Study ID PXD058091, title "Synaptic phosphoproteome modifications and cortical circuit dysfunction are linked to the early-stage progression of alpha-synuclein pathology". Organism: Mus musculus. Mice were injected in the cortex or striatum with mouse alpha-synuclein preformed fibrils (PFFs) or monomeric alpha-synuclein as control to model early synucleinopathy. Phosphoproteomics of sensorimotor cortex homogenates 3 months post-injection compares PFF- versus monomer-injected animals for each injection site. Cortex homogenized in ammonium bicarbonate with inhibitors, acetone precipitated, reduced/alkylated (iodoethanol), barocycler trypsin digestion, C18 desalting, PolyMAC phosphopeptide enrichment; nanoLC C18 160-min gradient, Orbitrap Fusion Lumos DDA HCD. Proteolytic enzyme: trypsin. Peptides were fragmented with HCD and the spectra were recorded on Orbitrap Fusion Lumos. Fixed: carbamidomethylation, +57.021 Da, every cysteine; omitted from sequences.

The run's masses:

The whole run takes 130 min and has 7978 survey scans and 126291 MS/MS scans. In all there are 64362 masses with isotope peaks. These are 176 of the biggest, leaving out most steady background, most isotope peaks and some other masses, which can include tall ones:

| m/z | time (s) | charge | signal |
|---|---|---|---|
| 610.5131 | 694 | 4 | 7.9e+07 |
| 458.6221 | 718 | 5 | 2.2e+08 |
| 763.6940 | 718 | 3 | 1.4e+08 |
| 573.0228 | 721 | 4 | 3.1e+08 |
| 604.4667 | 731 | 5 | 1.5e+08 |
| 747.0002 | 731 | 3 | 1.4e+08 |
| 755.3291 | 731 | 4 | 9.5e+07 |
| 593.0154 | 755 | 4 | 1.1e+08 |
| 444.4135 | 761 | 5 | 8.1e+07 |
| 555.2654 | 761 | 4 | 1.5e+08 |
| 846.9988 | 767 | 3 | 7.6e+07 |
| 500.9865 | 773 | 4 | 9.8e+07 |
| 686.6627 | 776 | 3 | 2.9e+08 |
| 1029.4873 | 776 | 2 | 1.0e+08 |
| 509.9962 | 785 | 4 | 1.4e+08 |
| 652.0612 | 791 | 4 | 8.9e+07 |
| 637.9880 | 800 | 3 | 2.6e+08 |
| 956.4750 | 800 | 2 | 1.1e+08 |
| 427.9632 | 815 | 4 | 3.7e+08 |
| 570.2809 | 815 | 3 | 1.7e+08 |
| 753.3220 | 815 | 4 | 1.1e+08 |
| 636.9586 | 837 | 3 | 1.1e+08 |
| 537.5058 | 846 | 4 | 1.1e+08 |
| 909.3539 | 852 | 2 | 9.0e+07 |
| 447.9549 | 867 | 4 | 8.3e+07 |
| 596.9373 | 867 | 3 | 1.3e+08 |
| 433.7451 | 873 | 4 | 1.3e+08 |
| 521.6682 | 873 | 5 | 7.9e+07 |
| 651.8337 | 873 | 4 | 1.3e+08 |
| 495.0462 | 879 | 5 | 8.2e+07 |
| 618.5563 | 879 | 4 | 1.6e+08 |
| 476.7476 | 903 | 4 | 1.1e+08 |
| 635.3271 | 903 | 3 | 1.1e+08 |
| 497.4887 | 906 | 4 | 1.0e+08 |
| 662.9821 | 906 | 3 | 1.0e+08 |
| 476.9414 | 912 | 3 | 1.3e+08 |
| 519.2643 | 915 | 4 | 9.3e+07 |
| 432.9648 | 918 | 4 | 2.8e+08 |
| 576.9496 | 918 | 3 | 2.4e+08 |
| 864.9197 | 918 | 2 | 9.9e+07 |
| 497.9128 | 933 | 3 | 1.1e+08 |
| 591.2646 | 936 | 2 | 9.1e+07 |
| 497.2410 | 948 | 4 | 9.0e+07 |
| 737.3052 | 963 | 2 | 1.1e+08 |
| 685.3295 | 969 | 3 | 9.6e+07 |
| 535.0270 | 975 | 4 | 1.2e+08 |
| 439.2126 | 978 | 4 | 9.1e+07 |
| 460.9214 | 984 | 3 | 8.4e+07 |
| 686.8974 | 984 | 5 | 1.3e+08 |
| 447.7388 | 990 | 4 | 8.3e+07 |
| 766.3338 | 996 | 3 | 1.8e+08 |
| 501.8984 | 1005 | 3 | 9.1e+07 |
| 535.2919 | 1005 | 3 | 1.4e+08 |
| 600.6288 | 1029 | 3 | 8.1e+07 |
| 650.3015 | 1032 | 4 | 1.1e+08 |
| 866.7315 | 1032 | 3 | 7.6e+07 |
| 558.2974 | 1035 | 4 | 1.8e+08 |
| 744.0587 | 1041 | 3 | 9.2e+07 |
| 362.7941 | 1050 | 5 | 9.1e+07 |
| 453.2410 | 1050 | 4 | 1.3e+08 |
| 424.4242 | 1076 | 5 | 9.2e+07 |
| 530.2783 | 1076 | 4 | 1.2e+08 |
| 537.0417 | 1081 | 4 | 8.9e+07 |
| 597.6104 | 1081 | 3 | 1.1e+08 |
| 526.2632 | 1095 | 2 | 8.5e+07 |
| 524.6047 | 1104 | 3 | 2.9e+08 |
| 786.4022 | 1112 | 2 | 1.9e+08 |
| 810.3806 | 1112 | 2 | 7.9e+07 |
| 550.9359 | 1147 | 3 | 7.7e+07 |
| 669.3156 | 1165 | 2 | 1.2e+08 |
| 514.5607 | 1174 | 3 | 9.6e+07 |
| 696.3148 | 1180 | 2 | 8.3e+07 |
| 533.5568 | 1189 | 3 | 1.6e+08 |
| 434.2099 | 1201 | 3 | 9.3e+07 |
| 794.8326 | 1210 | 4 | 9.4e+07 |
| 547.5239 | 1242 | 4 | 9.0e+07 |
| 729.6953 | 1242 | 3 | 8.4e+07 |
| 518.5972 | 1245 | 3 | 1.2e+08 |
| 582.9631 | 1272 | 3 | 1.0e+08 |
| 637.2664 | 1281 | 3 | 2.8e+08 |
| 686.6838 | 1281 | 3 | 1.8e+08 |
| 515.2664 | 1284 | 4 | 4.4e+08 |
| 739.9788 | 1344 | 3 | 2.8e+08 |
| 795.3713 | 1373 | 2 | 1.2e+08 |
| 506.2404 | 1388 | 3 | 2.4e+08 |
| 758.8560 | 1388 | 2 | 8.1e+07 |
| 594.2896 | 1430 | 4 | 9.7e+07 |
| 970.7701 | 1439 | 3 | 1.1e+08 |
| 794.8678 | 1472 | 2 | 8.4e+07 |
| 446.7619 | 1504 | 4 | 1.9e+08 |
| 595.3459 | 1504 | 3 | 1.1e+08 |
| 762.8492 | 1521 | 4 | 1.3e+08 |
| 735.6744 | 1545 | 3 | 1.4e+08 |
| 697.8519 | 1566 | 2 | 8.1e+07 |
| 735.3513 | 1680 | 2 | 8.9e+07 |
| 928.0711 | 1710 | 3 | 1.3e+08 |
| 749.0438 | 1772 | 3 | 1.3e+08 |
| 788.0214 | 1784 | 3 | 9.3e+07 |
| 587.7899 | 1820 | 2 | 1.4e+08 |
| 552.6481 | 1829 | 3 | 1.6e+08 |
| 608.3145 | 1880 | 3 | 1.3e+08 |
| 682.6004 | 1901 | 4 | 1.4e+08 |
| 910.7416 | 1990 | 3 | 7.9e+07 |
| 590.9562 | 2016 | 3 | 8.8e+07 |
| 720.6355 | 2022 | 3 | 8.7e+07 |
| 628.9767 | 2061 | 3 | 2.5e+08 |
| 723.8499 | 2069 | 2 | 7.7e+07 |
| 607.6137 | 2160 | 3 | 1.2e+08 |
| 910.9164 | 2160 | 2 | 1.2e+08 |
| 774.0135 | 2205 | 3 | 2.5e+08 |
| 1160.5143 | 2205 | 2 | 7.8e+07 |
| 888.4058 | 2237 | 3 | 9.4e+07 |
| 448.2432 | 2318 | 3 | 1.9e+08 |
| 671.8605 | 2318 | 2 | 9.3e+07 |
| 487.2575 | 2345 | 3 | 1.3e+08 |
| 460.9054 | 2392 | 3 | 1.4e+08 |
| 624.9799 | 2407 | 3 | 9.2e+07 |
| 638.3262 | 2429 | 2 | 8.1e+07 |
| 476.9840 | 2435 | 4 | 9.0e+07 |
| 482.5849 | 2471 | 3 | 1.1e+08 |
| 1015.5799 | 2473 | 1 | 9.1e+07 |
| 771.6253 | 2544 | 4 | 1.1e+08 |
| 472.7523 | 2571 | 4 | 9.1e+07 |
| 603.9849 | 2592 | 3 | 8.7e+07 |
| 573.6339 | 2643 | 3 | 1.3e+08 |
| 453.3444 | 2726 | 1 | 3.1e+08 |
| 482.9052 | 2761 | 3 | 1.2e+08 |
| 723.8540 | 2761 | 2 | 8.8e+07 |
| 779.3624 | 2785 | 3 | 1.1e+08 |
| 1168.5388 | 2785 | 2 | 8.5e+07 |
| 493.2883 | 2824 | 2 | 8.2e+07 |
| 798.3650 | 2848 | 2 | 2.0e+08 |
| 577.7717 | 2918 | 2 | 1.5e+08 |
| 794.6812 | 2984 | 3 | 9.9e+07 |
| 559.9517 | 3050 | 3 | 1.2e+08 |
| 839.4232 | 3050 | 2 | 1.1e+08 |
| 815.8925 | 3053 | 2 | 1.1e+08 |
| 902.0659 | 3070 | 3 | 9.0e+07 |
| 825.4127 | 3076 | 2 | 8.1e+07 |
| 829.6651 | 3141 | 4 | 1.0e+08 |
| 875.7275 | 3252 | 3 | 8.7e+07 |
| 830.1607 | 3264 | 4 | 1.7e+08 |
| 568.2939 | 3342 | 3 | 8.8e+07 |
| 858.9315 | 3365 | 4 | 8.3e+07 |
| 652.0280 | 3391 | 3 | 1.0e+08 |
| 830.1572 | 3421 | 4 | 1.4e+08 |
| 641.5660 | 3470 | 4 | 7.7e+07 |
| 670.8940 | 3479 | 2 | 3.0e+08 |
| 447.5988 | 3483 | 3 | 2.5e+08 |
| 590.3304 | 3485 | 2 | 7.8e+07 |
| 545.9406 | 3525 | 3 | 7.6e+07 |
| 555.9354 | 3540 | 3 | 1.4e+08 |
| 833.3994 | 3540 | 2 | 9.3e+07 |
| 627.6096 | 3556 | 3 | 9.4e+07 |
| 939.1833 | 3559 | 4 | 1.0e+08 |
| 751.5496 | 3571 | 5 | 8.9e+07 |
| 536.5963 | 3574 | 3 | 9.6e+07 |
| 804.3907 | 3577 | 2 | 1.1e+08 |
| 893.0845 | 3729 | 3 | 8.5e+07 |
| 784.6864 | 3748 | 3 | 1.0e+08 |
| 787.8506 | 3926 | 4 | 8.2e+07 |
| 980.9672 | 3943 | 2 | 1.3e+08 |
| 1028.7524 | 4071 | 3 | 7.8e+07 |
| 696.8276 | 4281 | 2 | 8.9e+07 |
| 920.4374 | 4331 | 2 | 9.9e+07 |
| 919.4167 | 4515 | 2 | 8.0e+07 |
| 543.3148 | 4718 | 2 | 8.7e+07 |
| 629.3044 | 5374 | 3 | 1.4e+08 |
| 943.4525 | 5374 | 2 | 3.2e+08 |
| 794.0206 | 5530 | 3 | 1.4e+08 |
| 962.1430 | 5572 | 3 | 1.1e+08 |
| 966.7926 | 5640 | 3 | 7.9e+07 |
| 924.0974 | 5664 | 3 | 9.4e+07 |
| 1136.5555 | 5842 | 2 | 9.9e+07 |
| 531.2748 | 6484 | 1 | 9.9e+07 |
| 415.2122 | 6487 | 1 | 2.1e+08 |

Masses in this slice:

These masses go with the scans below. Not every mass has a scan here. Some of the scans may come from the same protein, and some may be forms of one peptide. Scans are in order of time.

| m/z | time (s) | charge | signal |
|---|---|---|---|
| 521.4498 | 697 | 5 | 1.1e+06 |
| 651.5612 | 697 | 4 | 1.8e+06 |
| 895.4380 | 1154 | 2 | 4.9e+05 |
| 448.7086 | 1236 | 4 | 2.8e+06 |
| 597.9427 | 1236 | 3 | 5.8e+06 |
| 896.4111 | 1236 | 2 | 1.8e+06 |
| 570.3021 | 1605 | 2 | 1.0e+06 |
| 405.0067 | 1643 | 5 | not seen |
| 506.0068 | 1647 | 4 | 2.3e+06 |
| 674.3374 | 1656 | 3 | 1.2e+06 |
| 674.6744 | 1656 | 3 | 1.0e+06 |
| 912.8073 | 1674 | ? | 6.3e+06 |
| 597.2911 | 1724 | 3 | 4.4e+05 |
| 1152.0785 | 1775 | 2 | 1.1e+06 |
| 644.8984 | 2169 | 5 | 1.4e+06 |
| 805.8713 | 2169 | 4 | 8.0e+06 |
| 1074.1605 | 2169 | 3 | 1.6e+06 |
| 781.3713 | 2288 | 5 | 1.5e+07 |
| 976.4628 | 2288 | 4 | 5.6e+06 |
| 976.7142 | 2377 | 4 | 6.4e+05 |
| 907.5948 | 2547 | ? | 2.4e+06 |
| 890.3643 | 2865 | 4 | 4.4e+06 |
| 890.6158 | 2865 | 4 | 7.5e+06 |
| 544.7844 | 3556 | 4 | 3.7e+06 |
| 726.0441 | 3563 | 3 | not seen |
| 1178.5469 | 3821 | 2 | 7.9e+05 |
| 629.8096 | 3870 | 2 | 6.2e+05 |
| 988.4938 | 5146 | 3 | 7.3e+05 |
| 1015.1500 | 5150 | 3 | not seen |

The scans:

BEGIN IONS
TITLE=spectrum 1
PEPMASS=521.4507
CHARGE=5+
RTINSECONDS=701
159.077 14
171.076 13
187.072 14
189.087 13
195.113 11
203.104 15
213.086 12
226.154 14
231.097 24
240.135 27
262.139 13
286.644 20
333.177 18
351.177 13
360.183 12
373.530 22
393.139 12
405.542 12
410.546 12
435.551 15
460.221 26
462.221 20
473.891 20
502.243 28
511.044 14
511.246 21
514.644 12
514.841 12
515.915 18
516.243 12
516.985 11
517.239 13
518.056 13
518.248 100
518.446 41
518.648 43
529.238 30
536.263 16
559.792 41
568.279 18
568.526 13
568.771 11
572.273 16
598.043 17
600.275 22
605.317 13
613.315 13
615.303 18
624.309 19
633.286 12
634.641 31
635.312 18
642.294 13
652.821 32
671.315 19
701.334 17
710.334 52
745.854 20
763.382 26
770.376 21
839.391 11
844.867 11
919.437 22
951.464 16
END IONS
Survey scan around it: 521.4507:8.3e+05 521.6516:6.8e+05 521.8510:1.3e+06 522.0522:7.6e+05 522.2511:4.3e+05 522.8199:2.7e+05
Candidate peptides:
  ADRDAAAVKPTENNEEESASKQDK, 0.90
Protein: Eukaryotic translation initiation factor 5B (Eif5b, Q05D44)
Assigned peaks:
ion	m/z
a2	159.077
b2	187.072
y2	262.139
y9-H2O 2+	502.243
y9 2+	511.246
b5	529.238
b6	600.275
y5	605.317
b12 2+	613.315
b7	671.315
y7	763.382
b8	770.376
y15-NH3 2+	844.867

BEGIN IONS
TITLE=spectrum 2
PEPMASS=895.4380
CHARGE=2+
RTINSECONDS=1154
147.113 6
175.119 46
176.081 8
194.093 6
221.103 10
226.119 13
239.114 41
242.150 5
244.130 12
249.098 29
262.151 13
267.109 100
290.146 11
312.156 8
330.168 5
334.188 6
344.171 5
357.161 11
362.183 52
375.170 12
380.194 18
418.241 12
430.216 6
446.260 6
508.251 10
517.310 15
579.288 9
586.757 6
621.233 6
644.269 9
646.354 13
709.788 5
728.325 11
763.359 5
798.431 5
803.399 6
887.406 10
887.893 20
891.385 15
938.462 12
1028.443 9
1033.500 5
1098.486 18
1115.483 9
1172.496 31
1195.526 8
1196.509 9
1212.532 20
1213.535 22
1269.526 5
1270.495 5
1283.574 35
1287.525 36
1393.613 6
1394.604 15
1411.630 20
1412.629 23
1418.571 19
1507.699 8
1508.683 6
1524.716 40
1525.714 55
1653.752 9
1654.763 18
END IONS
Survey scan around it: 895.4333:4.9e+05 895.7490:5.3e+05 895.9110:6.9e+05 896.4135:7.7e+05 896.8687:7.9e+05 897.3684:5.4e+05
Candidate peptides:
  HELQANCYEKVKDR, 0.98
Protein: a variant or close relative of Cofilin-1 (Cfl1, P18760)
Assigned peaks:
ion	m/z
y1	175.119
a2	239.114
b2-H2O	249.098
b2	267.109
y2	290.146
b3-H2O	362.183
b3	380.194
y3	418.241
b4	508.251
y4	517.310
b5	579.288

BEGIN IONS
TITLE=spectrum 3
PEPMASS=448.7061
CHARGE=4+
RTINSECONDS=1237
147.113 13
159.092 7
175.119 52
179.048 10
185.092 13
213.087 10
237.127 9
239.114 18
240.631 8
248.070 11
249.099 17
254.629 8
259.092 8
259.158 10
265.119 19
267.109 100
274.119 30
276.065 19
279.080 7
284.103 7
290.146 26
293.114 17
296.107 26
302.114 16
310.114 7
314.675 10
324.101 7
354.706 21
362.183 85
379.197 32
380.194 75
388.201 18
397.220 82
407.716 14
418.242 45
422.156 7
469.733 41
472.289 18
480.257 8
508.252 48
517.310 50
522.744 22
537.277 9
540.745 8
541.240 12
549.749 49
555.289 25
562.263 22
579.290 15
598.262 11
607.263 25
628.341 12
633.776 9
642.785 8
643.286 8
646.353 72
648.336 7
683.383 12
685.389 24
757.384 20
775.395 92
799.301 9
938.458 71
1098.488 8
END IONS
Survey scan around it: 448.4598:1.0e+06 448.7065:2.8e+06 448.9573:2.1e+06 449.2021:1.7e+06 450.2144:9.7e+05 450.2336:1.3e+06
Candidate peptides:
  HELQAN[Deamidated]CYEEVKDR, 0.99
Protein: Cofilin-1 (Cfl1, P18760)
Assigned peaks:
ion	m/z
y1	175.119
a2	239.114
N[Deamidated]C-CO internal	248.070
b2-H2O	249.099
b4 2+	254.629
EE internal	259.092
y4 2+	259.158
YE-CO internal	265.119
b2	267.109
N[Deamidated]C internal	276.065
y2	290.146
YE internal	293.114
CY-CO internal	296.107
y5-H2O 2+	314.675
CY internal	324.101
b3-H2O	362.183
y6-H2O 2+	379.197
b3	380.194
y6 2+	388.201
y3	418.242
YEE internal	422.156
y7 2+	469.733
a4	480.257
b4	508.252
y4	517.310
y8-H2O 2+	540.745
y8-NH3 2+	541.240
y8 2+	549.749
b5-NH3	562.263
b5	579.290
y9-H2O 2+	598.262
y9 2+	607.263
y5-H2O	628.341
y10-H2O 2+	633.776
y10 2+	642.785
y10 2+ isotope	643.286
y5	646.353
y6-H2O	757.384
y6	775.395
y7	938.458
y8	1098.488

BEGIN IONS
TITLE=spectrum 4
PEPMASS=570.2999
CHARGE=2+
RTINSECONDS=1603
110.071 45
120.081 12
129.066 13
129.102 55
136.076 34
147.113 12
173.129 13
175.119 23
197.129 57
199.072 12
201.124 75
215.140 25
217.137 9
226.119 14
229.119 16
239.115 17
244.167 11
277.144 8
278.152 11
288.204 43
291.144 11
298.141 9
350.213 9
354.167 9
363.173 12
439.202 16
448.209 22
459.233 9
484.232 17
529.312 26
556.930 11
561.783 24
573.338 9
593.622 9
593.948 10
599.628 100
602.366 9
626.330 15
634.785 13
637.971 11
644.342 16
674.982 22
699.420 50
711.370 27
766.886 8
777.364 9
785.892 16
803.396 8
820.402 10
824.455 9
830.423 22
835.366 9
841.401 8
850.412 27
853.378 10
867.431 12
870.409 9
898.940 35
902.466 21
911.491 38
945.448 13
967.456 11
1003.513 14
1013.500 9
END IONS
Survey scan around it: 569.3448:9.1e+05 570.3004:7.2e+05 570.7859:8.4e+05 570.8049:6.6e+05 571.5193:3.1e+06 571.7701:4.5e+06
Candidate peptides:
  DISLSEYKGK, 0.90
Protein: Peroxiredoxin-1 (Prdx1, P35700)
Assigned peaks:
ion	m/z
y1-H2O	129.102
Imm-Y	136.076
y1	147.113
a2	201.124
b2	229.119
b3-H2O	298.141
parent-NH3 2+	561.783
y6	711.370
y7	824.455
y8	911.491

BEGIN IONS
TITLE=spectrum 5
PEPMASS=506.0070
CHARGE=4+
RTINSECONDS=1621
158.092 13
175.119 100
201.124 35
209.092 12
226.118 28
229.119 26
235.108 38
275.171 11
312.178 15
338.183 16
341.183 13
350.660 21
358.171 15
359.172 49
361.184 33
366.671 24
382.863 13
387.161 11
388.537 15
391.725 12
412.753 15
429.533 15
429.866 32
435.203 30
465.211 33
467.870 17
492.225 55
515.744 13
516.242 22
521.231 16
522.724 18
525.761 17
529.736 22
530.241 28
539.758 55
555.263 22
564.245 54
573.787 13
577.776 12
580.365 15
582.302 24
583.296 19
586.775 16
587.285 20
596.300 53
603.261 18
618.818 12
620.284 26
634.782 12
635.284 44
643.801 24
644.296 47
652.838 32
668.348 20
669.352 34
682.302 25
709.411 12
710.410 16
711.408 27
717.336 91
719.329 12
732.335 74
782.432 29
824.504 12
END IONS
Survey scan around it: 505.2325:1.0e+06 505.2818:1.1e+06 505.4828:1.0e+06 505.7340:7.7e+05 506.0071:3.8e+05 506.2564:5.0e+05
Candidate peptides:
  KPDHKN[Deamidated]GHYIIPQMADR, 0.85
Protein: ARF GTPase-activating protein GIT1 (Git1, Q68FF6)
Assigned peaks:
ion	m/z
y1-NH3	158.092
y1	175.119
b3	341.183
y6-NH3 2+	350.660
y6 2+	359.172
y3	361.184
y4	492.225
b9 2+	539.758
b10 2+	596.300
y5-NH3	603.261
y5	620.284
b11 2+	652.838
y6	717.336

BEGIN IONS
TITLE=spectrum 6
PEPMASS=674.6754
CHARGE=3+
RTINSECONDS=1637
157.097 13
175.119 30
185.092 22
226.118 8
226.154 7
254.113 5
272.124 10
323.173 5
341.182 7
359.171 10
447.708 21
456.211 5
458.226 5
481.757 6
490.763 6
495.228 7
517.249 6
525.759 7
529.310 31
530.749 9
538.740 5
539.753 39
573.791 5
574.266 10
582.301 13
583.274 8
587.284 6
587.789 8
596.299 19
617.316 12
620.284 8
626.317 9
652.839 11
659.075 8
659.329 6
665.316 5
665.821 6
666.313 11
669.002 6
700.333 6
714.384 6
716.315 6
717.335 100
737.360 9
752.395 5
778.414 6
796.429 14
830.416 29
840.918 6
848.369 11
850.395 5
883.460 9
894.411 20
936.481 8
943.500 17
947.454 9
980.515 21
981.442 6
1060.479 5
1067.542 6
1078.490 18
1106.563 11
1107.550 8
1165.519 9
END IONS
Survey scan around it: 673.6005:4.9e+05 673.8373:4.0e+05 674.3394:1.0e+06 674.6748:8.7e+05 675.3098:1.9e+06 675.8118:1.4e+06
Candidate peptides:
  KPDHKN[Deamidated]GHYIIPQMADR with an M+1 precursor, 0.90
Protein: ARF GTPase-activating protein GIT1 (Git1, Q68FF6)
Assigned peaks:
ion	m/z
y1	175.119
PQ internal	226.118
b2	226.154
b3-H2O	323.173
b3	341.182
y6 2+	359.171
b8 2+	458.226
b9-H2O 2+	530.749
b9 2+	539.753
b10-H2O 2+	587.284
b10-NH3 2+	587.789
b10 2+	596.299
y5	620.284
b11 2+	652.839
y6	717.335
y7	830.416
y14 2+	840.918
y8	943.500
b9-H2O	1060.479
b9	1078.490
y9	1106.563

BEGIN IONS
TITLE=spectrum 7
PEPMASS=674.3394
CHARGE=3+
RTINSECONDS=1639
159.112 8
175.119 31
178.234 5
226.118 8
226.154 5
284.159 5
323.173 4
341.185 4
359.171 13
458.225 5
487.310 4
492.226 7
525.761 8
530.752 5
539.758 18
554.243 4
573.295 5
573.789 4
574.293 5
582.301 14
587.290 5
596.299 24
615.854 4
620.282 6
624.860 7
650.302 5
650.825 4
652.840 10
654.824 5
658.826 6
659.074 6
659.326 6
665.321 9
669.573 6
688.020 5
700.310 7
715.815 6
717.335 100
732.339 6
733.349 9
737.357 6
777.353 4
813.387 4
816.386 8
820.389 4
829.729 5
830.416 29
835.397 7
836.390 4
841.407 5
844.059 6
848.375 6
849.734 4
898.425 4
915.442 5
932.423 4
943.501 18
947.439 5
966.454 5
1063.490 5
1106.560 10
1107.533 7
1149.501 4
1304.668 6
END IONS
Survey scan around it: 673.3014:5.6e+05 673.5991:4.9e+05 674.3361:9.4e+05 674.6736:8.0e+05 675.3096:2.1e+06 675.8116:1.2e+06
The same neutral mass as scan 5, at another charge and at about the same time. The peaks in common include that scan's b9 2+, b10 2+, b11 2+, y1, y4, y5, y6 and y6 2+.
Candidate peptides:
  KPDHKN[Deamidated]GHYIIPQMADR, 0.95
Protein: ARF GTPase-activating protein GIT1 (Git1, Q68FF6)
Assigned peaks:
ion	m/z
y1	175.119
PQ internal	226.118
b2	226.154
b3-H2O	323.173
b3	341.185
y6 2+	359.171
b8 2+	458.225
y4	492.226
b9-H2O 2+	530.752
b9 2+	539.758
b10-H2O 2+	587.290
b10 2+	596.299
y5	620.282
y11 2+	650.825
b11 2+	652.840
y6-NH3	700.310
y6	717.335
y7-NH3	813.387
y7	830.416
y15 2+	898.425
b8	915.442
y8	943.501
y9	1106.560
b11	1304.668

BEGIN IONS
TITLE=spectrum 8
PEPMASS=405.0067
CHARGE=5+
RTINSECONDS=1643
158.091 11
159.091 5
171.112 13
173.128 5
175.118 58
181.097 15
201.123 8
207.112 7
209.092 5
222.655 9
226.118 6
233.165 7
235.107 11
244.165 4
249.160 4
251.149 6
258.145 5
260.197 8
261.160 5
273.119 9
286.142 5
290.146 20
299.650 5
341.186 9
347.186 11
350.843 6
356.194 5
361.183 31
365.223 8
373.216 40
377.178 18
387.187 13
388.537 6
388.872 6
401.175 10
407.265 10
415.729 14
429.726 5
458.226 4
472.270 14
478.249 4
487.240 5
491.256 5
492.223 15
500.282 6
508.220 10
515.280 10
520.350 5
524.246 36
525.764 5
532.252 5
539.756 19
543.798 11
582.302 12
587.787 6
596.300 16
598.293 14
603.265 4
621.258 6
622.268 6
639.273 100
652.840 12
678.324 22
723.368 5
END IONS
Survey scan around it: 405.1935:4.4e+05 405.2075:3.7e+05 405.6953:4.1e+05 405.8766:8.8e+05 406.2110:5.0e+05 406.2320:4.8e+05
Same neutral mass as scan 7, in a different charge state and at about the same time. The peaks in common include scan 7's b3, b8 2+, b9 2+, b10 2+, b11 2+, y1 and y4.
Candidate peptides:
  KPDHKN[Deamidated]GHYIIPQMADR, 0.90
Protein: ARF GTPase-activating protein GIT1 (Git1, Q68FF6)
Assigned peaks:
ion	m/z
y1-NH3	158.091
y1	175.118
y3 2+	181.097
y2-NH3	273.119
y2	290.146
b3	341.186
y3	361.183
b8 2+	458.226
y4	492.223
b9 2+	539.756
b10-NH3 2+	587.787
b10 2+	596.300
b11 2+	652.840

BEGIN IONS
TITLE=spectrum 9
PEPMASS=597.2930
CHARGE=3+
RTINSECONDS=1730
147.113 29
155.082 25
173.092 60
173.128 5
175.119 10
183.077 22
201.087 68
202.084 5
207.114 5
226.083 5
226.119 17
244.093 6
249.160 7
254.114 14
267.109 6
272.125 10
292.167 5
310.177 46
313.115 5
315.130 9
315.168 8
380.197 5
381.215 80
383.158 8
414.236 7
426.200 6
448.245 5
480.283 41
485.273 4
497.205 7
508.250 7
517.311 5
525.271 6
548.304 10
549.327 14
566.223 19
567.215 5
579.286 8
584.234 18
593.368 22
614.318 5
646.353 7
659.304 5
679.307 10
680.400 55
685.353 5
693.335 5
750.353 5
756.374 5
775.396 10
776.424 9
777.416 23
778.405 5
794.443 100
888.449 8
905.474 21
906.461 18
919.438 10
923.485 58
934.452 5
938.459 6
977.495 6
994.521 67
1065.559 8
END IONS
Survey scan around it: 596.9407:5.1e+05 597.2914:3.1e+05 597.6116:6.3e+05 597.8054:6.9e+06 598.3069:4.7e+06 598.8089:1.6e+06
Same neutral mass as scan 2, in a different charge state, but 10 min later. Recurring here: scan 2's b2, b3, b4, b5, y1 and y4.
Candidate peptides:
  HELQANCYEKVKDR, 0.90
Protein: a variant or close relative of Cofilin-1 (Cfl1, P18760)
Assigned peaks:
ion	m/z
y1	175.119
b2	267.109
b3	380.197
b4	508.250
y4	517.311
b5	579.286
b6	693.335
Likely interfering peptide: EAAENSLVAYK, 2+, precursor 597.80. Ions: y1 147.113, b2 201.087, b3 272.125, y2 310.177, y3 381.215, y4 480.283, y5 593.368, y6 680.400, y7 794.443, y8 923.485, y9 994.521, y10 1065.559

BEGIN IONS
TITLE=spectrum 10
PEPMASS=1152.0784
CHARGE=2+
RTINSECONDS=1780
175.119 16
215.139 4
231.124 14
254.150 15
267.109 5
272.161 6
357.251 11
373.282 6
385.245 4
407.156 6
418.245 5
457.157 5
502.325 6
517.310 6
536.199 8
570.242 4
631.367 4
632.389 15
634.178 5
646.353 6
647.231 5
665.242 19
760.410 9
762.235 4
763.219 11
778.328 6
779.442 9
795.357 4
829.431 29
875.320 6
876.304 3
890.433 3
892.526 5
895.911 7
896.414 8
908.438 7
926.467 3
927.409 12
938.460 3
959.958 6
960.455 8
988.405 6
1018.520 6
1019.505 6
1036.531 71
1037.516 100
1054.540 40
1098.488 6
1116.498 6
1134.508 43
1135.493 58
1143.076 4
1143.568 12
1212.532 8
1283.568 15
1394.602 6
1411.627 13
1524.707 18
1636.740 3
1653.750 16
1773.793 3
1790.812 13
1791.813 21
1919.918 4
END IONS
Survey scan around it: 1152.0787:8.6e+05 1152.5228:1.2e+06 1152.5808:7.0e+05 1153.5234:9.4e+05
Relative to scan 3, this peptide measures about 511.35 Da heavier. Shared peaks include that scan's y1, y3, y4, y5, y7 and y8.
Candidate peptides:
  LTGIKHELQANCYEEVKDR, 0.99
Protein: Cofilin-1 (Cfl1, P18760)
Assigned peaks:
ion	m/z
y1	175.119
b2	215.139
b3-H2O	254.150
b3	272.161
a4	357.251
b4	385.245
y3	418.245
y4	517.310
b6-H2O	632.389
y5	646.353
b7	779.442
b8	892.526
y14 2+	895.911
y14 2+ isotope	896.414
y7	938.460
y15 2+	959.958
y15 2+ isotope	960.455
y8	1098.488
parent-H2O 2+	1143.076
parent-NH3 2+	1143.568
y9	1212.532
y10	1283.568
y11-NH3	1394.602
y11	1411.627
y12	1524.707
y13-NH3	1636.740
y13	1653.750
y14-NH3	1773.793
y14	1790.812
y14 isotope	1791.813

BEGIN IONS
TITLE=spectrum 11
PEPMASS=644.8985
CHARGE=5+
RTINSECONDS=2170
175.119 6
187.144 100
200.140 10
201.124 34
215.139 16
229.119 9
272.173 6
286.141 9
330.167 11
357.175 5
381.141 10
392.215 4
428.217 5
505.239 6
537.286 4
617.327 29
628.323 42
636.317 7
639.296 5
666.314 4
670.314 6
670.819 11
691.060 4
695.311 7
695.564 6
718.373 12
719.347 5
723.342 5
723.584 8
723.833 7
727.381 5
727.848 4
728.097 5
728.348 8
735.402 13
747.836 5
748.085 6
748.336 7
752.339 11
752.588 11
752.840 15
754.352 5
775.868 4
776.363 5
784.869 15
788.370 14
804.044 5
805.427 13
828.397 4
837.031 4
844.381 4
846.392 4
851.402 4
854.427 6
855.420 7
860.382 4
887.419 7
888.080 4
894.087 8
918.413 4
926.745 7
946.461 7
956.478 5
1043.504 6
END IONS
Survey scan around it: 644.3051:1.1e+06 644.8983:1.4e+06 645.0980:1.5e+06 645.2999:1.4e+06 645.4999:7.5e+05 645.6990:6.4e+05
Candidate peptides:
  TIDLGAAAHY[Phospho]TGDKASPDQNASTHTPQSSAK, 0.50
  TIDLGAAAHYTGDKAS[Phospho]PDQNASTHTPQSSAK, 0.20
  TIDLGAAAHYT[Phospho]GDKASPDQNASTHTPQSSAK, 0.15
Protein: Clathrin interactor 1 (Clint1, Q99KN9)
Assigned peaks (first sequence):
ion	m/z
a2	187.144
y2-H2O	200.140
y2-NH3	201.124
b2	215.139
ID internal	229.119
DLG internal	286.141
b3	330.167
DLGA internal	357.175
y4	392.215
y8 2+	428.217
y6	617.327
y13-NH3 2+	670.314
y7	718.373
b14 2+	747.836
b14 2+ isotope	748.336
y15-H2O 2+	775.868
y15-NH3 2+	776.363
y15 2+	784.869
y16 2+	828.397
y8	855.420
y24 3+	860.382
y27 3+	926.745
y9	956.478
y10	1043.504

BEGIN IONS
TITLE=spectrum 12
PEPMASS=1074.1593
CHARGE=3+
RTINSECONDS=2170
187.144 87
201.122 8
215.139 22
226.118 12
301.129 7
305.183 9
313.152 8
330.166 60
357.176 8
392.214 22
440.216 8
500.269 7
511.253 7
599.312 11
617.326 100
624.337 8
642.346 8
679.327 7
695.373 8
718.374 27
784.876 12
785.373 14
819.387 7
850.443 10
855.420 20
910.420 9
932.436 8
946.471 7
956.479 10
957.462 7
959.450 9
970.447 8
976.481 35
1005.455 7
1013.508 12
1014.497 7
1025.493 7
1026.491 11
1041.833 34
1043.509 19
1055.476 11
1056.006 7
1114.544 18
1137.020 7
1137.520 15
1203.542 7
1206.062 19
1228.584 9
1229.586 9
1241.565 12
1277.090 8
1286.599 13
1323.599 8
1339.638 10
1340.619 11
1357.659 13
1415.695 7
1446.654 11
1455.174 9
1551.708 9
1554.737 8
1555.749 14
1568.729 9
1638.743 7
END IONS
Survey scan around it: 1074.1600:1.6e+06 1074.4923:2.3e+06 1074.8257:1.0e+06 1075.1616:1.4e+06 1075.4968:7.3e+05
Candidate peptides:
  TIDLGAAAHYTGDKAS[Phospho]PDQNASTHTPQSSAK, 0.99
Protein: Clathrin interactor 1 (Clint1, Q99KN9)
Assigned peaks:
ion	m/z
a2	187.144
y2-NH3	201.122
b2	215.139
PQ internal	226.118
HY internal	301.129
y3	305.183
PQS internal	313.152
b3	330.166
DLGA internal	357.176
y4	392.214
b5	500.269
y6-H2O	599.312
y6	617.326
b7-H2O	624.337
b7	642.346
b8-H2O	695.373
y7	718.374
y15 2+	784.876
y15 2+ isotope	785.373
y16-H3PO4 2+	819.387
b9	850.443
y9	956.479
b10	1013.508
y10-H2O	1025.493
y10-NH3	1026.491
y10	1043.509
b11	1114.544
y22-H3PO4 2+	1137.020
y22-H3PO4 2+ isotope	1137.520
y12	1228.584
y12 isotope	1229.586
b13	1286.599
y27-H3PO4 2+	1340.619
y15-NH3	1551.708
y15	1568.729

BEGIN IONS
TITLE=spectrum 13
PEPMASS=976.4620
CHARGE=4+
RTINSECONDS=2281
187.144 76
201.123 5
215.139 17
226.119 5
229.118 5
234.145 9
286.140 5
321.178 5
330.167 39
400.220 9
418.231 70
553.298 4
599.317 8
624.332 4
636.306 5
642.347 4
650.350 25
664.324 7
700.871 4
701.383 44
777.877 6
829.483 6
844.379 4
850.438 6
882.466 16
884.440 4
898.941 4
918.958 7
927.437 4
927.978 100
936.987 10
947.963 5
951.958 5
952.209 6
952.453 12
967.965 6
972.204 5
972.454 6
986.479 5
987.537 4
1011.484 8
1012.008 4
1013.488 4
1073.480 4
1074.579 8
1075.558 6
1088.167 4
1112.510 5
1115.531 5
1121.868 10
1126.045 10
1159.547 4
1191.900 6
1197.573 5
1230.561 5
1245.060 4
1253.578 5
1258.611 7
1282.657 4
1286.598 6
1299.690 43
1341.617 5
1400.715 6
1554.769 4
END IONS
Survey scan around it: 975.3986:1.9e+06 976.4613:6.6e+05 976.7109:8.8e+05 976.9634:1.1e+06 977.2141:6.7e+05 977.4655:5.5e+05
Relative to scan 12, this peptide measures about 682.36 Da heavier. Recurring here: scan 12's b2, b3, b7, b9, b10 and b13. Moved by the same mass, divided by the ion's charge: that scan's y3 to 987.537 (y10 here), y4 to 1074.579 (y11 here), y6 to 1299.690 (y13 here), y7 to 1400.715 (y14 here), y15 2+ to 1126.045 (y22 2+ here).
Candidate peptides:
  TIDLGAAAHYTGDKAS[Phospho]PDQNASTHTPQSSAKPSVPSSK, 0.85
Protein: Clathrin interactor 1 (Clint1, Q99KN9)
Assigned peaks:
ion	m/z
a2	187.144
ID-CO internal	201.123
b2	215.139
PQ internal	226.119
ID internal	229.118
y2	234.145
DLG internal	286.140
y3	321.178
b3	330.167
y4-H2O	400.220
y4	418.231
b6-H2O	553.298
PQSSAK internal	599.317
b7-H2O	624.332
b7	642.347
y13 2+	650.350
y14 2+	700.871
y7	701.383
b16-H3PO4 2+	777.877
y8	829.483
b9	850.438
b19-H3PO4 2+	947.963
parent-H3PO4 4+	951.958
parent-H3PO4 4+ isotope	952.209
parent-H3PO4 4+ 2nd isotope	952.453
parent-NH3 4+	972.204
parent-NH3 4+ isotope	972.454
y10	987.537
y20-NH3 2+	1011.484
b10	1013.488
y11	1074.579
y22 2+	1126.045
y35 3+	1191.900
y24 2+	1245.060
b25-H3PO4 2+	1253.578
a13	1258.611
y13-NH3	1282.657
b13	1286.598
y13	1299.690
y14	1400.715
b16-H3PO4	1554.769

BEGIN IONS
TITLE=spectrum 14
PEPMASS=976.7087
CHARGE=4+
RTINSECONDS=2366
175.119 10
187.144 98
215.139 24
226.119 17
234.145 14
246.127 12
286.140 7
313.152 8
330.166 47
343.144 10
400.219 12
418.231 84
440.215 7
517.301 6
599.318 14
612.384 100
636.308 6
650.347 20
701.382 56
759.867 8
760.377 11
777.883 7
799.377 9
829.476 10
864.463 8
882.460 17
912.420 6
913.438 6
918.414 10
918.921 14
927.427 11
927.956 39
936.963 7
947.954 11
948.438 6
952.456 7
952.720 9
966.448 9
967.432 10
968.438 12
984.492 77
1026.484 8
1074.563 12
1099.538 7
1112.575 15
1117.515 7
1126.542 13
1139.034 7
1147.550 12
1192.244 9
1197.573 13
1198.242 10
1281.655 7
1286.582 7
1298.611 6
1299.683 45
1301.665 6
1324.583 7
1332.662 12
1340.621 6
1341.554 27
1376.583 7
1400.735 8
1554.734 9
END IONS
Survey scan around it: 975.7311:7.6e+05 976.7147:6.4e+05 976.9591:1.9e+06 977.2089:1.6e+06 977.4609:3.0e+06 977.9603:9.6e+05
Candidate peptides:
  TIDLGAAAHYTGDKAS[Phospho]PDQNASTHTPQSSAKPSVPSSK with an M+1 precursor, 0.75
  TIDLGAAAHYT[Phospho]GDKASPDQNASTHTPQSSAKPSVPSSK with an M+1 precursor, 0.10
Protein: Clathrin interactor 1 (Clint1, Q99KN9)
Assigned peaks (first sequence):
ion	m/z
a2	187.144
b2	215.139
PQ internal	226.119
y2	234.145
DLG internal	286.140
PQS internal	313.152
b3	330.166
y4-H2O	400.219
y4	418.231
y5	517.301
y13 2+	650.347
y7	701.382
b16-H3PO4 2+	777.883
y8	829.476
b19-H3PO4 2+	947.954
y11	1074.563
y13-H2O	1281.655
b13	1286.582
y13	1299.683
y14	1400.735
b16-H3PO4	1554.734

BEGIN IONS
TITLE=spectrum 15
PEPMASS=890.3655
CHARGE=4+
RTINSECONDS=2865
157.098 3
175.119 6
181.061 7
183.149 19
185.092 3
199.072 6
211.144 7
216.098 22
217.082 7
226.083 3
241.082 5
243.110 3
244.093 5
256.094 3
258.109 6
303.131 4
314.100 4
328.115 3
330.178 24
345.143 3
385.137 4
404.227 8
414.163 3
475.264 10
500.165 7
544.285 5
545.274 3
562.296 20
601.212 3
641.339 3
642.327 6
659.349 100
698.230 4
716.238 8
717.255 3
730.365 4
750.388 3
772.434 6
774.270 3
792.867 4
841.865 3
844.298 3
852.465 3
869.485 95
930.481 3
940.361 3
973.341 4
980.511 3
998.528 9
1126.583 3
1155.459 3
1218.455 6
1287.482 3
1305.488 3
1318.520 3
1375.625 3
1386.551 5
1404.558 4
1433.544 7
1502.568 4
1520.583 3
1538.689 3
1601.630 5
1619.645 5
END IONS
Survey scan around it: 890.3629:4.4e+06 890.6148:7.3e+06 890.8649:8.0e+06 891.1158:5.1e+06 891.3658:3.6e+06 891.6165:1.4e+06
Candidate peptides:
  SQSELDDQHDYDSVAS[Phospho]DEDTDQEPLPSAGATR, 0.65
  SQSELDDQHDYDSVASDEDT[Phospho]DQEPLPSAGATR, 0.30
Protein: ARF GTPase-activating protein GIT1 (Git1, Q68FF6)
Assigned peaks (first sequence):
ion	m/z
PS-CO internal	157.098
y1	175.119
PL-CO internal	183.149
PS internal	185.092
b2-NH3	199.072
PL internal	211.144
b2	216.098
SE internal	217.082
DQ internal	244.093
QE internal	258.109
b3	303.131
y7 2+	330.178
QSE internal	345.143
y4	404.227
b4-H2O	414.163
y5	475.264
y6-H2O	544.285
y6-NH3	545.274
y6	562.296
y7-H2O	641.339
y7-NH3	642.327
y7	659.349
y8	772.434
y9-NH3	852.465
y9	869.485
y10-H2O	980.511
y10	998.528
y11	1126.583
b10	1155.459
b11	1318.520
b12	1433.544
b13-H2O	1502.568
b13	1520.583
b14-H2O	1601.630
b14	1619.645

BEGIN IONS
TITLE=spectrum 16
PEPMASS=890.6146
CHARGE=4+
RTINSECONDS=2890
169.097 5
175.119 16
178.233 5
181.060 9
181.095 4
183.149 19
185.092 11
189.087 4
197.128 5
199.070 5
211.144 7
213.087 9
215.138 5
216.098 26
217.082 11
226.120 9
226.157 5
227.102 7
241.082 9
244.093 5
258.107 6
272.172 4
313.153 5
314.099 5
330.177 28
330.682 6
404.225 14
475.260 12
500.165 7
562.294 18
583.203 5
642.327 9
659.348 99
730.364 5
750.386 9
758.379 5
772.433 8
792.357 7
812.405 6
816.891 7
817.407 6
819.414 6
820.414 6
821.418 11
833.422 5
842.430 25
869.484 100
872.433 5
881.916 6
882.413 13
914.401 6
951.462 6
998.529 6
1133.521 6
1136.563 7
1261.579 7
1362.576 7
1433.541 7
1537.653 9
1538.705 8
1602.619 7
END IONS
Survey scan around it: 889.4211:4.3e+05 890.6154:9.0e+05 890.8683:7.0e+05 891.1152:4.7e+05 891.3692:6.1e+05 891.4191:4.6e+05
Candidate peptides:
  SQSELDDQHDYDSVASDEDT[Phospho]DQEPLPSAGATR with an M+1 precursor, 0.30
  SQSELDDQHDYDS[Phospho]VASDEDTDQEPLPSAGATR with an M+1 precursor, 0.25
  SQSELDDQHDYDSVAS[Phospho]DEDTDQEPLPSAGATR with an M+1 precursor, 0.25
  SQS[Phospho]ELDDQHDYDSVASDEDTDQEPLPSAGATR with an M+1 precursor, 0.10
Protein: ARF GTPase-activating protein GIT1 (Git1, Q68FF6)
Assigned peaks (first sequence):
ion	m/z
y1	175.119
PL-CO internal	183.149
PS internal	185.092
SE-CO internal	189.087
b2-NH3	199.070
PL internal	211.144
b2	216.098
SE internal	217.082
EP internal	227.102
DQ internal	244.093
QE internal	258.107
PSAG internal	313.153
y7 2+	330.177
y4	404.225
y5	475.260
y6	562.294
y7-NH3	642.327
y7	659.348
y8	772.433
y9	869.484
y10	998.529
b12	1433.541
y14	1537.653
b14-NH3	1602.619

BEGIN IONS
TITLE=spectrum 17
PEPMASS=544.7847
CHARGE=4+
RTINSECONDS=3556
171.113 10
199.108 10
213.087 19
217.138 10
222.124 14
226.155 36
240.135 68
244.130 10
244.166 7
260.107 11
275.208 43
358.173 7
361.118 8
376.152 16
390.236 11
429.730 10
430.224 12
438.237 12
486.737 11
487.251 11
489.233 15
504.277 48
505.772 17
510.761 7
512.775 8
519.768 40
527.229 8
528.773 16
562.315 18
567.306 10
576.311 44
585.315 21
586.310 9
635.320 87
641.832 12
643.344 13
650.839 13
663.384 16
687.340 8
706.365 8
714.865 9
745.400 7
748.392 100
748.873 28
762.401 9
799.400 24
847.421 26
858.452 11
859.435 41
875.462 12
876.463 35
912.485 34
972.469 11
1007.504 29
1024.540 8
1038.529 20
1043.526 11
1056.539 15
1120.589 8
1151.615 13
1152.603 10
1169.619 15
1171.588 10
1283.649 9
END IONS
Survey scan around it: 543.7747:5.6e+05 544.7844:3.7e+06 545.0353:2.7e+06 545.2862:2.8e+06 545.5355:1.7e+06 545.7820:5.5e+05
Candidate peptides:
  EKPKPTPDYLMQLMNDKK, 0.99
Protein: KH domain-containing RNA-binding protein QKI (Qki, Q9QYS9)
Assigned peaks:
ion	m/z
PT-CO internal	171.113
PT internal	199.108
PD internal	213.087
KP internal	226.155
b2-H2O	240.135
y4-NH3 2+	244.130
MQ internal	260.107
y2	275.208
NDK internal	358.173
MND internal	361.118
PDY internal	376.152
y3	390.236
y7-H2O 2+	429.730
y7-NH3 2+	430.224
b8-H2O 2+	438.237
y4-NH3	487.251
PDYL internal	489.233
y4	504.277
b9-H2O 2+	519.768
b9 2+	528.773
b10-H2O 2+	576.311
b10 2+	585.315
y5	635.320
b11-H2O 2+	641.832
b11 2+	650.839
b6-H2O	663.384
PTPDYL internal	687.340
b12 2+	714.865
b13-H2O 2+	762.401
y14 2+	847.421
y7-H2O	858.452
y7-NH3	859.435
b8-H2O	875.462
y7	876.463
y8	1007.504
b9-H2O	1038.529
b9	1056.539
y9	1120.589
b10-H2O	1151.615
b10-NH3	1152.603
b10	1169.619
y10	1283.649

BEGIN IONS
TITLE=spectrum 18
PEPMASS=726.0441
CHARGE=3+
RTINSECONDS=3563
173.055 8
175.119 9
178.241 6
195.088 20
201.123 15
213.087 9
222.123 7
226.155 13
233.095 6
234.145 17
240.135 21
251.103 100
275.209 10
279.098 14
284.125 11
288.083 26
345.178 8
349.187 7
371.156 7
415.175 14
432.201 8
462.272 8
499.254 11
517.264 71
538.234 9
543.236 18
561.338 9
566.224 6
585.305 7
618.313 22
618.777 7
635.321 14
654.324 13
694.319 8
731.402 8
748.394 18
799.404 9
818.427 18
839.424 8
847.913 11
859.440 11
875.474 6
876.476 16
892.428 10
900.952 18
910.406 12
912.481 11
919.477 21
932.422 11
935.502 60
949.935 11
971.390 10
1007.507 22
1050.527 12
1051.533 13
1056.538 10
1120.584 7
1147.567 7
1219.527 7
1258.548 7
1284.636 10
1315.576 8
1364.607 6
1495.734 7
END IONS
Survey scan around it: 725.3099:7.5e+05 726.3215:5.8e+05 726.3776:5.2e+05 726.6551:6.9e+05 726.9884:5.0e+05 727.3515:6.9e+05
The same neutral mass as scan 17, at another charge and at about the same time. Shared peaks include that scan's b9, y2, y5, y7, y8 and y9.
Candidate peptides:
  EKPKPTPDYLMQLMNDKK, 0.90
Protein: KH domain-containing RNA-binding protein QKI (Qki, Q9QYS9)
Assigned peaks:
ion	m/z
b2-H2O	240.135
y2	275.209
y5	635.321
y7-NH3	859.440
b8-H2O	875.474
y7	876.476
y8	1007.507
b9	1056.538
y9	1120.584
y12	1495.734

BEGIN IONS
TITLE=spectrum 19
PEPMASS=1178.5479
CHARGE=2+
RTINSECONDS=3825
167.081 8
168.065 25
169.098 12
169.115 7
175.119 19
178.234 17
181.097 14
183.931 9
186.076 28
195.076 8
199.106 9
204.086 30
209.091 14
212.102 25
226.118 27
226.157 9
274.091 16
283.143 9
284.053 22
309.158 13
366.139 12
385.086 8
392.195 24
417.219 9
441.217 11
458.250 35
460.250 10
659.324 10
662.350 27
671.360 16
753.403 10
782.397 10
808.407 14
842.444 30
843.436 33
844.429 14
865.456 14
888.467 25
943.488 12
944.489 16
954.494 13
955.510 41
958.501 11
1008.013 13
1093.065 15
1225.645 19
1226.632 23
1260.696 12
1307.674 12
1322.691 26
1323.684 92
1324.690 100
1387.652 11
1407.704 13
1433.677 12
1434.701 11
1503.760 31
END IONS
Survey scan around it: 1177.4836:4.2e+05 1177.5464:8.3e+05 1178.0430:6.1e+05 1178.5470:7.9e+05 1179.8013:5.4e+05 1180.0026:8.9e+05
Candidate peptides: no confident match

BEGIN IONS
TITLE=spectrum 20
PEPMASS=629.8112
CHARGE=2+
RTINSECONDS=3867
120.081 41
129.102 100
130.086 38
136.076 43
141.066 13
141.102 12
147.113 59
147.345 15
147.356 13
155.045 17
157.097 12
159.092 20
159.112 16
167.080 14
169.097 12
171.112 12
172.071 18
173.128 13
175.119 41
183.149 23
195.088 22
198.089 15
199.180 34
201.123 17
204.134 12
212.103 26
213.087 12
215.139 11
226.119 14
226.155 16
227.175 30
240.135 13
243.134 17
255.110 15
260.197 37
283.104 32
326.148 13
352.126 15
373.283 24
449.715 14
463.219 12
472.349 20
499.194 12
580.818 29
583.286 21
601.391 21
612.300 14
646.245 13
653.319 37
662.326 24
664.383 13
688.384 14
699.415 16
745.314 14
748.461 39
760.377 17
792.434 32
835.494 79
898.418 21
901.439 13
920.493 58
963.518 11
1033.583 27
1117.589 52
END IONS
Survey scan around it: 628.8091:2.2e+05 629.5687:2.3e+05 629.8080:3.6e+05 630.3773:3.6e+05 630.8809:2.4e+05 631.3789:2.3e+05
Candidate peptides:
  AS[Phospho]GQSFEVILK, 0.99
Protein: Stathmin-3 (Stmn3, O70166)
Assigned peaks:
ion	m/z
Imm-F	120.081
y1-H2O	129.102
y1-NH3	130.086
b2-H3PO4	141.066
y1	147.113
b3-H3PO4	198.089
y2	260.197
b4-H3PO4	326.148
y3	373.283
SFEV internal	463.219
y4	472.349
parent-H3PO4 2+	580.818
y5	601.391
y6	748.461
y7	835.494
b9-H3PO4	901.439

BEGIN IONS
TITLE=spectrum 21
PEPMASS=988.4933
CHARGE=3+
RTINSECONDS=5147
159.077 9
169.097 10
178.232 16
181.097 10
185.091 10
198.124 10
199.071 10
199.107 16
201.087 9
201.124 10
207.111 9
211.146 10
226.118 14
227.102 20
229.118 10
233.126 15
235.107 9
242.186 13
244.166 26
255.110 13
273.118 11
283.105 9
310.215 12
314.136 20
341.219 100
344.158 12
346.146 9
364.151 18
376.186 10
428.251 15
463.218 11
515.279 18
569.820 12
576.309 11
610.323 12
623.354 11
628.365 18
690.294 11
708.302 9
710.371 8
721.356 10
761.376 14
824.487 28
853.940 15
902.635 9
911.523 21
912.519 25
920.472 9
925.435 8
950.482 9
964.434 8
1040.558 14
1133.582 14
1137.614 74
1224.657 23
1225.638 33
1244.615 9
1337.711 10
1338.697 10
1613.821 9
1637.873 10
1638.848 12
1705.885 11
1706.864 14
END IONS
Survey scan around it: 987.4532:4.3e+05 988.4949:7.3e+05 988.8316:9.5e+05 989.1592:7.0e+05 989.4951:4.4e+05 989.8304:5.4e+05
Candidate peptides:
  ASGQSFEVILKS[Phospho]PSDLSPESPVLSSPPK, 0.70
  ASGQSFEVILKSPS[Phospho]DLSPESPVLSSPPK, 0.15
  ASGQS[Phospho]FEVILKSPSDLSPESPVLSSPPK, 0.10
Protein: Stathmin-3 (Stmn3, O70166)
Assigned peaks (first sequence):
ion	m/z
b2	159.077
y2	244.166
SGQ-H2O internal	255.110
SGQ internal	273.118
PVL internal	310.215
SPE internal	314.136
y3	341.219
b4	344.158
SFE internal	364.151
FEV internal	376.186
y4	428.251
SFEV internal	463.218
y5	515.279
y6	628.365
y8	824.487
y9	911.523
y10	1040.558
y11	1137.614
y12	1224.657
y13	1337.711
y17-H3PO4	1705.885

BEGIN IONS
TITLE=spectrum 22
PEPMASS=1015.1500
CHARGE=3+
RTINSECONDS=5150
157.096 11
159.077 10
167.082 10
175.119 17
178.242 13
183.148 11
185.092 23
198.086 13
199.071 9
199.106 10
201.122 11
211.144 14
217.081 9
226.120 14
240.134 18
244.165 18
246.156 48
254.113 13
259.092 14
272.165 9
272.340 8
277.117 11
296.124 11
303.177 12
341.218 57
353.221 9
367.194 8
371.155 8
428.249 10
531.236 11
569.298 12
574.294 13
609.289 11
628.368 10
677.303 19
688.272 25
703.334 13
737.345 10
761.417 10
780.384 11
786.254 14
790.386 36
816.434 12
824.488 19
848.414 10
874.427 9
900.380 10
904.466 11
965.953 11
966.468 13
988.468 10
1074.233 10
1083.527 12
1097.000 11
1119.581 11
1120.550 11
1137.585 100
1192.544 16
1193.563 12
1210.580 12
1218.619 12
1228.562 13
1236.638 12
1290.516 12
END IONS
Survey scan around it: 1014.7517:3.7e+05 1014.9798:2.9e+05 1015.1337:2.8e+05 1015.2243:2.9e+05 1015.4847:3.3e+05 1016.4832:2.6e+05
Candidate peptides:
  ASGQSFEVILKSPSDLS[Phospho]PES[Phospho]PVLSSPPK, 0.30
  ASGQS[Phospho]FEVILKSPSDLS[Phospho]PESPVLSSPPK, 0.15
  ASGQSFEVILKS[Phospho]PSDLS[Phospho]PESPVLSSPPK, 0.10
  ASGQS[Phospho]FEVILKSPSDLSPES[Phospho]PVLSSPPK, 0.10
Protein: Stathmin-3 (Stmn3, O70166), if the peptide is right
Assigned peaks (first sequence):
ion	m/z
b2	159.077
b3-H2O	198.086
y2	244.165
y3	341.218
y4	428.249
y11 2+	609.289
y6	628.368
y8	824.488

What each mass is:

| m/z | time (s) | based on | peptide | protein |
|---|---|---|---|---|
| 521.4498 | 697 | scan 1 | ADRDAAAVKPTENNEEESASKQDK | Eif5b |
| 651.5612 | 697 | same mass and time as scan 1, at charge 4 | ADRDAAAVKPTENNEEESASKQDK | Eif5b |
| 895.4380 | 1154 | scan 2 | HELQANCYEKVKDR | a variant or close relative of Cfl1 |
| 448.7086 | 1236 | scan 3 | HELQAN[Deamidated]CYEEVKDR | Cfl1 |
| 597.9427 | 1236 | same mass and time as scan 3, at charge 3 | HELQAN[Deamidated]CYEEVKDR | Cfl1 |
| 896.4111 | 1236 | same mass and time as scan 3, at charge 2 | HELQAN[Deamidated]CYEEVKDR | Cfl1 |
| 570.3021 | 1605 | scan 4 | DISLSEYKGK | Prdx1 |
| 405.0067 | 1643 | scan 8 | KPDHKN[Deamidated]GHYIIPQMADR | Git1 |
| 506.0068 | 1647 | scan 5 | KPDHKN[Deamidated]GHYIIPQMADR | Git1 |
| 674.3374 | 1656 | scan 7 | KPDHKN[Deamidated]GHYIIPQMADR | Git1 |
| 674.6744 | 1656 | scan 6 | KPDHKN[Deamidated]GHYIIPQMADR with an M+1 precursor | Git1 |
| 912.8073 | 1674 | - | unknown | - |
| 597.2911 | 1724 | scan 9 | HELQANCYEKVKDR | a variant or close relative of Cfl1 |
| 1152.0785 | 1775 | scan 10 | LTGIKHELQANCYEEVKDR | Cfl1 |
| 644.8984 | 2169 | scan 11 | TIDLGAAAHY[Phospho]TGDKASPDQNASTHTPQSSAK (site uncertain) | Clint1 |
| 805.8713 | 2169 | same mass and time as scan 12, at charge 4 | TIDLGAAAHYTGDKAS[Phospho]PDQNASTHTPQSSAK | Clint1 |
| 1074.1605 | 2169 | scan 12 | TIDLGAAAHYTGDKAS[Phospho]PDQNASTHTPQSSAK | Clint1 |
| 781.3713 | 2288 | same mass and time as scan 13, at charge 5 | TIDLGAAAHYTGDKAS[Phospho]PDQNASTHTPQSSAKPSVPSSK | Clint1 |
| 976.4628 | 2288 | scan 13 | TIDLGAAAHYTGDKAS[Phospho]PDQNASTHTPQSSAKPSVPSSK | Clint1 |
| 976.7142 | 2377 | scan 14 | TIDLGAAAHYTGDKAS[Phospho]PDQNASTHTPQSSAKPSVPSSK with an M+1 precursor (site uncertain) | Clint1 |
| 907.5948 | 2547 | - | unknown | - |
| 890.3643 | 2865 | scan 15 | SQSELDDQHDYDSVAS[Phospho]DEDTDQEPLPSAGATR (site uncertain) | Git1 |
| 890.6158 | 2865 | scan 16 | SQSELDDQHDYDSVASDEDT[Phospho]DQEPLPSAGATR with an M+1 precursor (site uncertain) | Git1 |
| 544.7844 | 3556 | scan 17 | EKPKPTPDYLMQLMNDKK | Qki |
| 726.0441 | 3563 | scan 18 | EKPKPTPDYLMQLMNDKK | Qki |
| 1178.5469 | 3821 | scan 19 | unknown | - |
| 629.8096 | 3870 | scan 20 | AS[Phospho]GQSFEVILK | Stmn3 |
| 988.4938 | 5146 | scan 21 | ASGQSFEVILKS[Phospho]PSDLSPESPVLSSPPK (site uncertain) | Stmn3 |
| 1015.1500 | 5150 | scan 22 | ASGQSFEVILKSPSDLS[Phospho]PES[Phospho]PVLSSPPK (only a guess) | Stmn3, if the peptide is right |

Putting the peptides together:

- Scans 2, 3, 9 and 10: 3 peptides of Cofilin-1 (Cfl1, P18760) or of its close relatives.
- Scans 5, 6, 7, 8, 15 and 16: 2 peptides of ARF GTPase-activating protein GIT1 (Git1, Q68FF6). These scans cover residues 238-254 and 382-413 of its 770 residues.
- Scans 11, 12, 13 and 14: 2 peptides of Clathrin interactor 1 (Clint1, Q99KN9). These scans cover residues 292-329 of its 631 residues.
- Scans 20 and 21: 2 peptides of Stathmin-3 (Stmn3, O70166). These scans cover residues 49-76 of its 180 residues. Scan 22 may belong here too.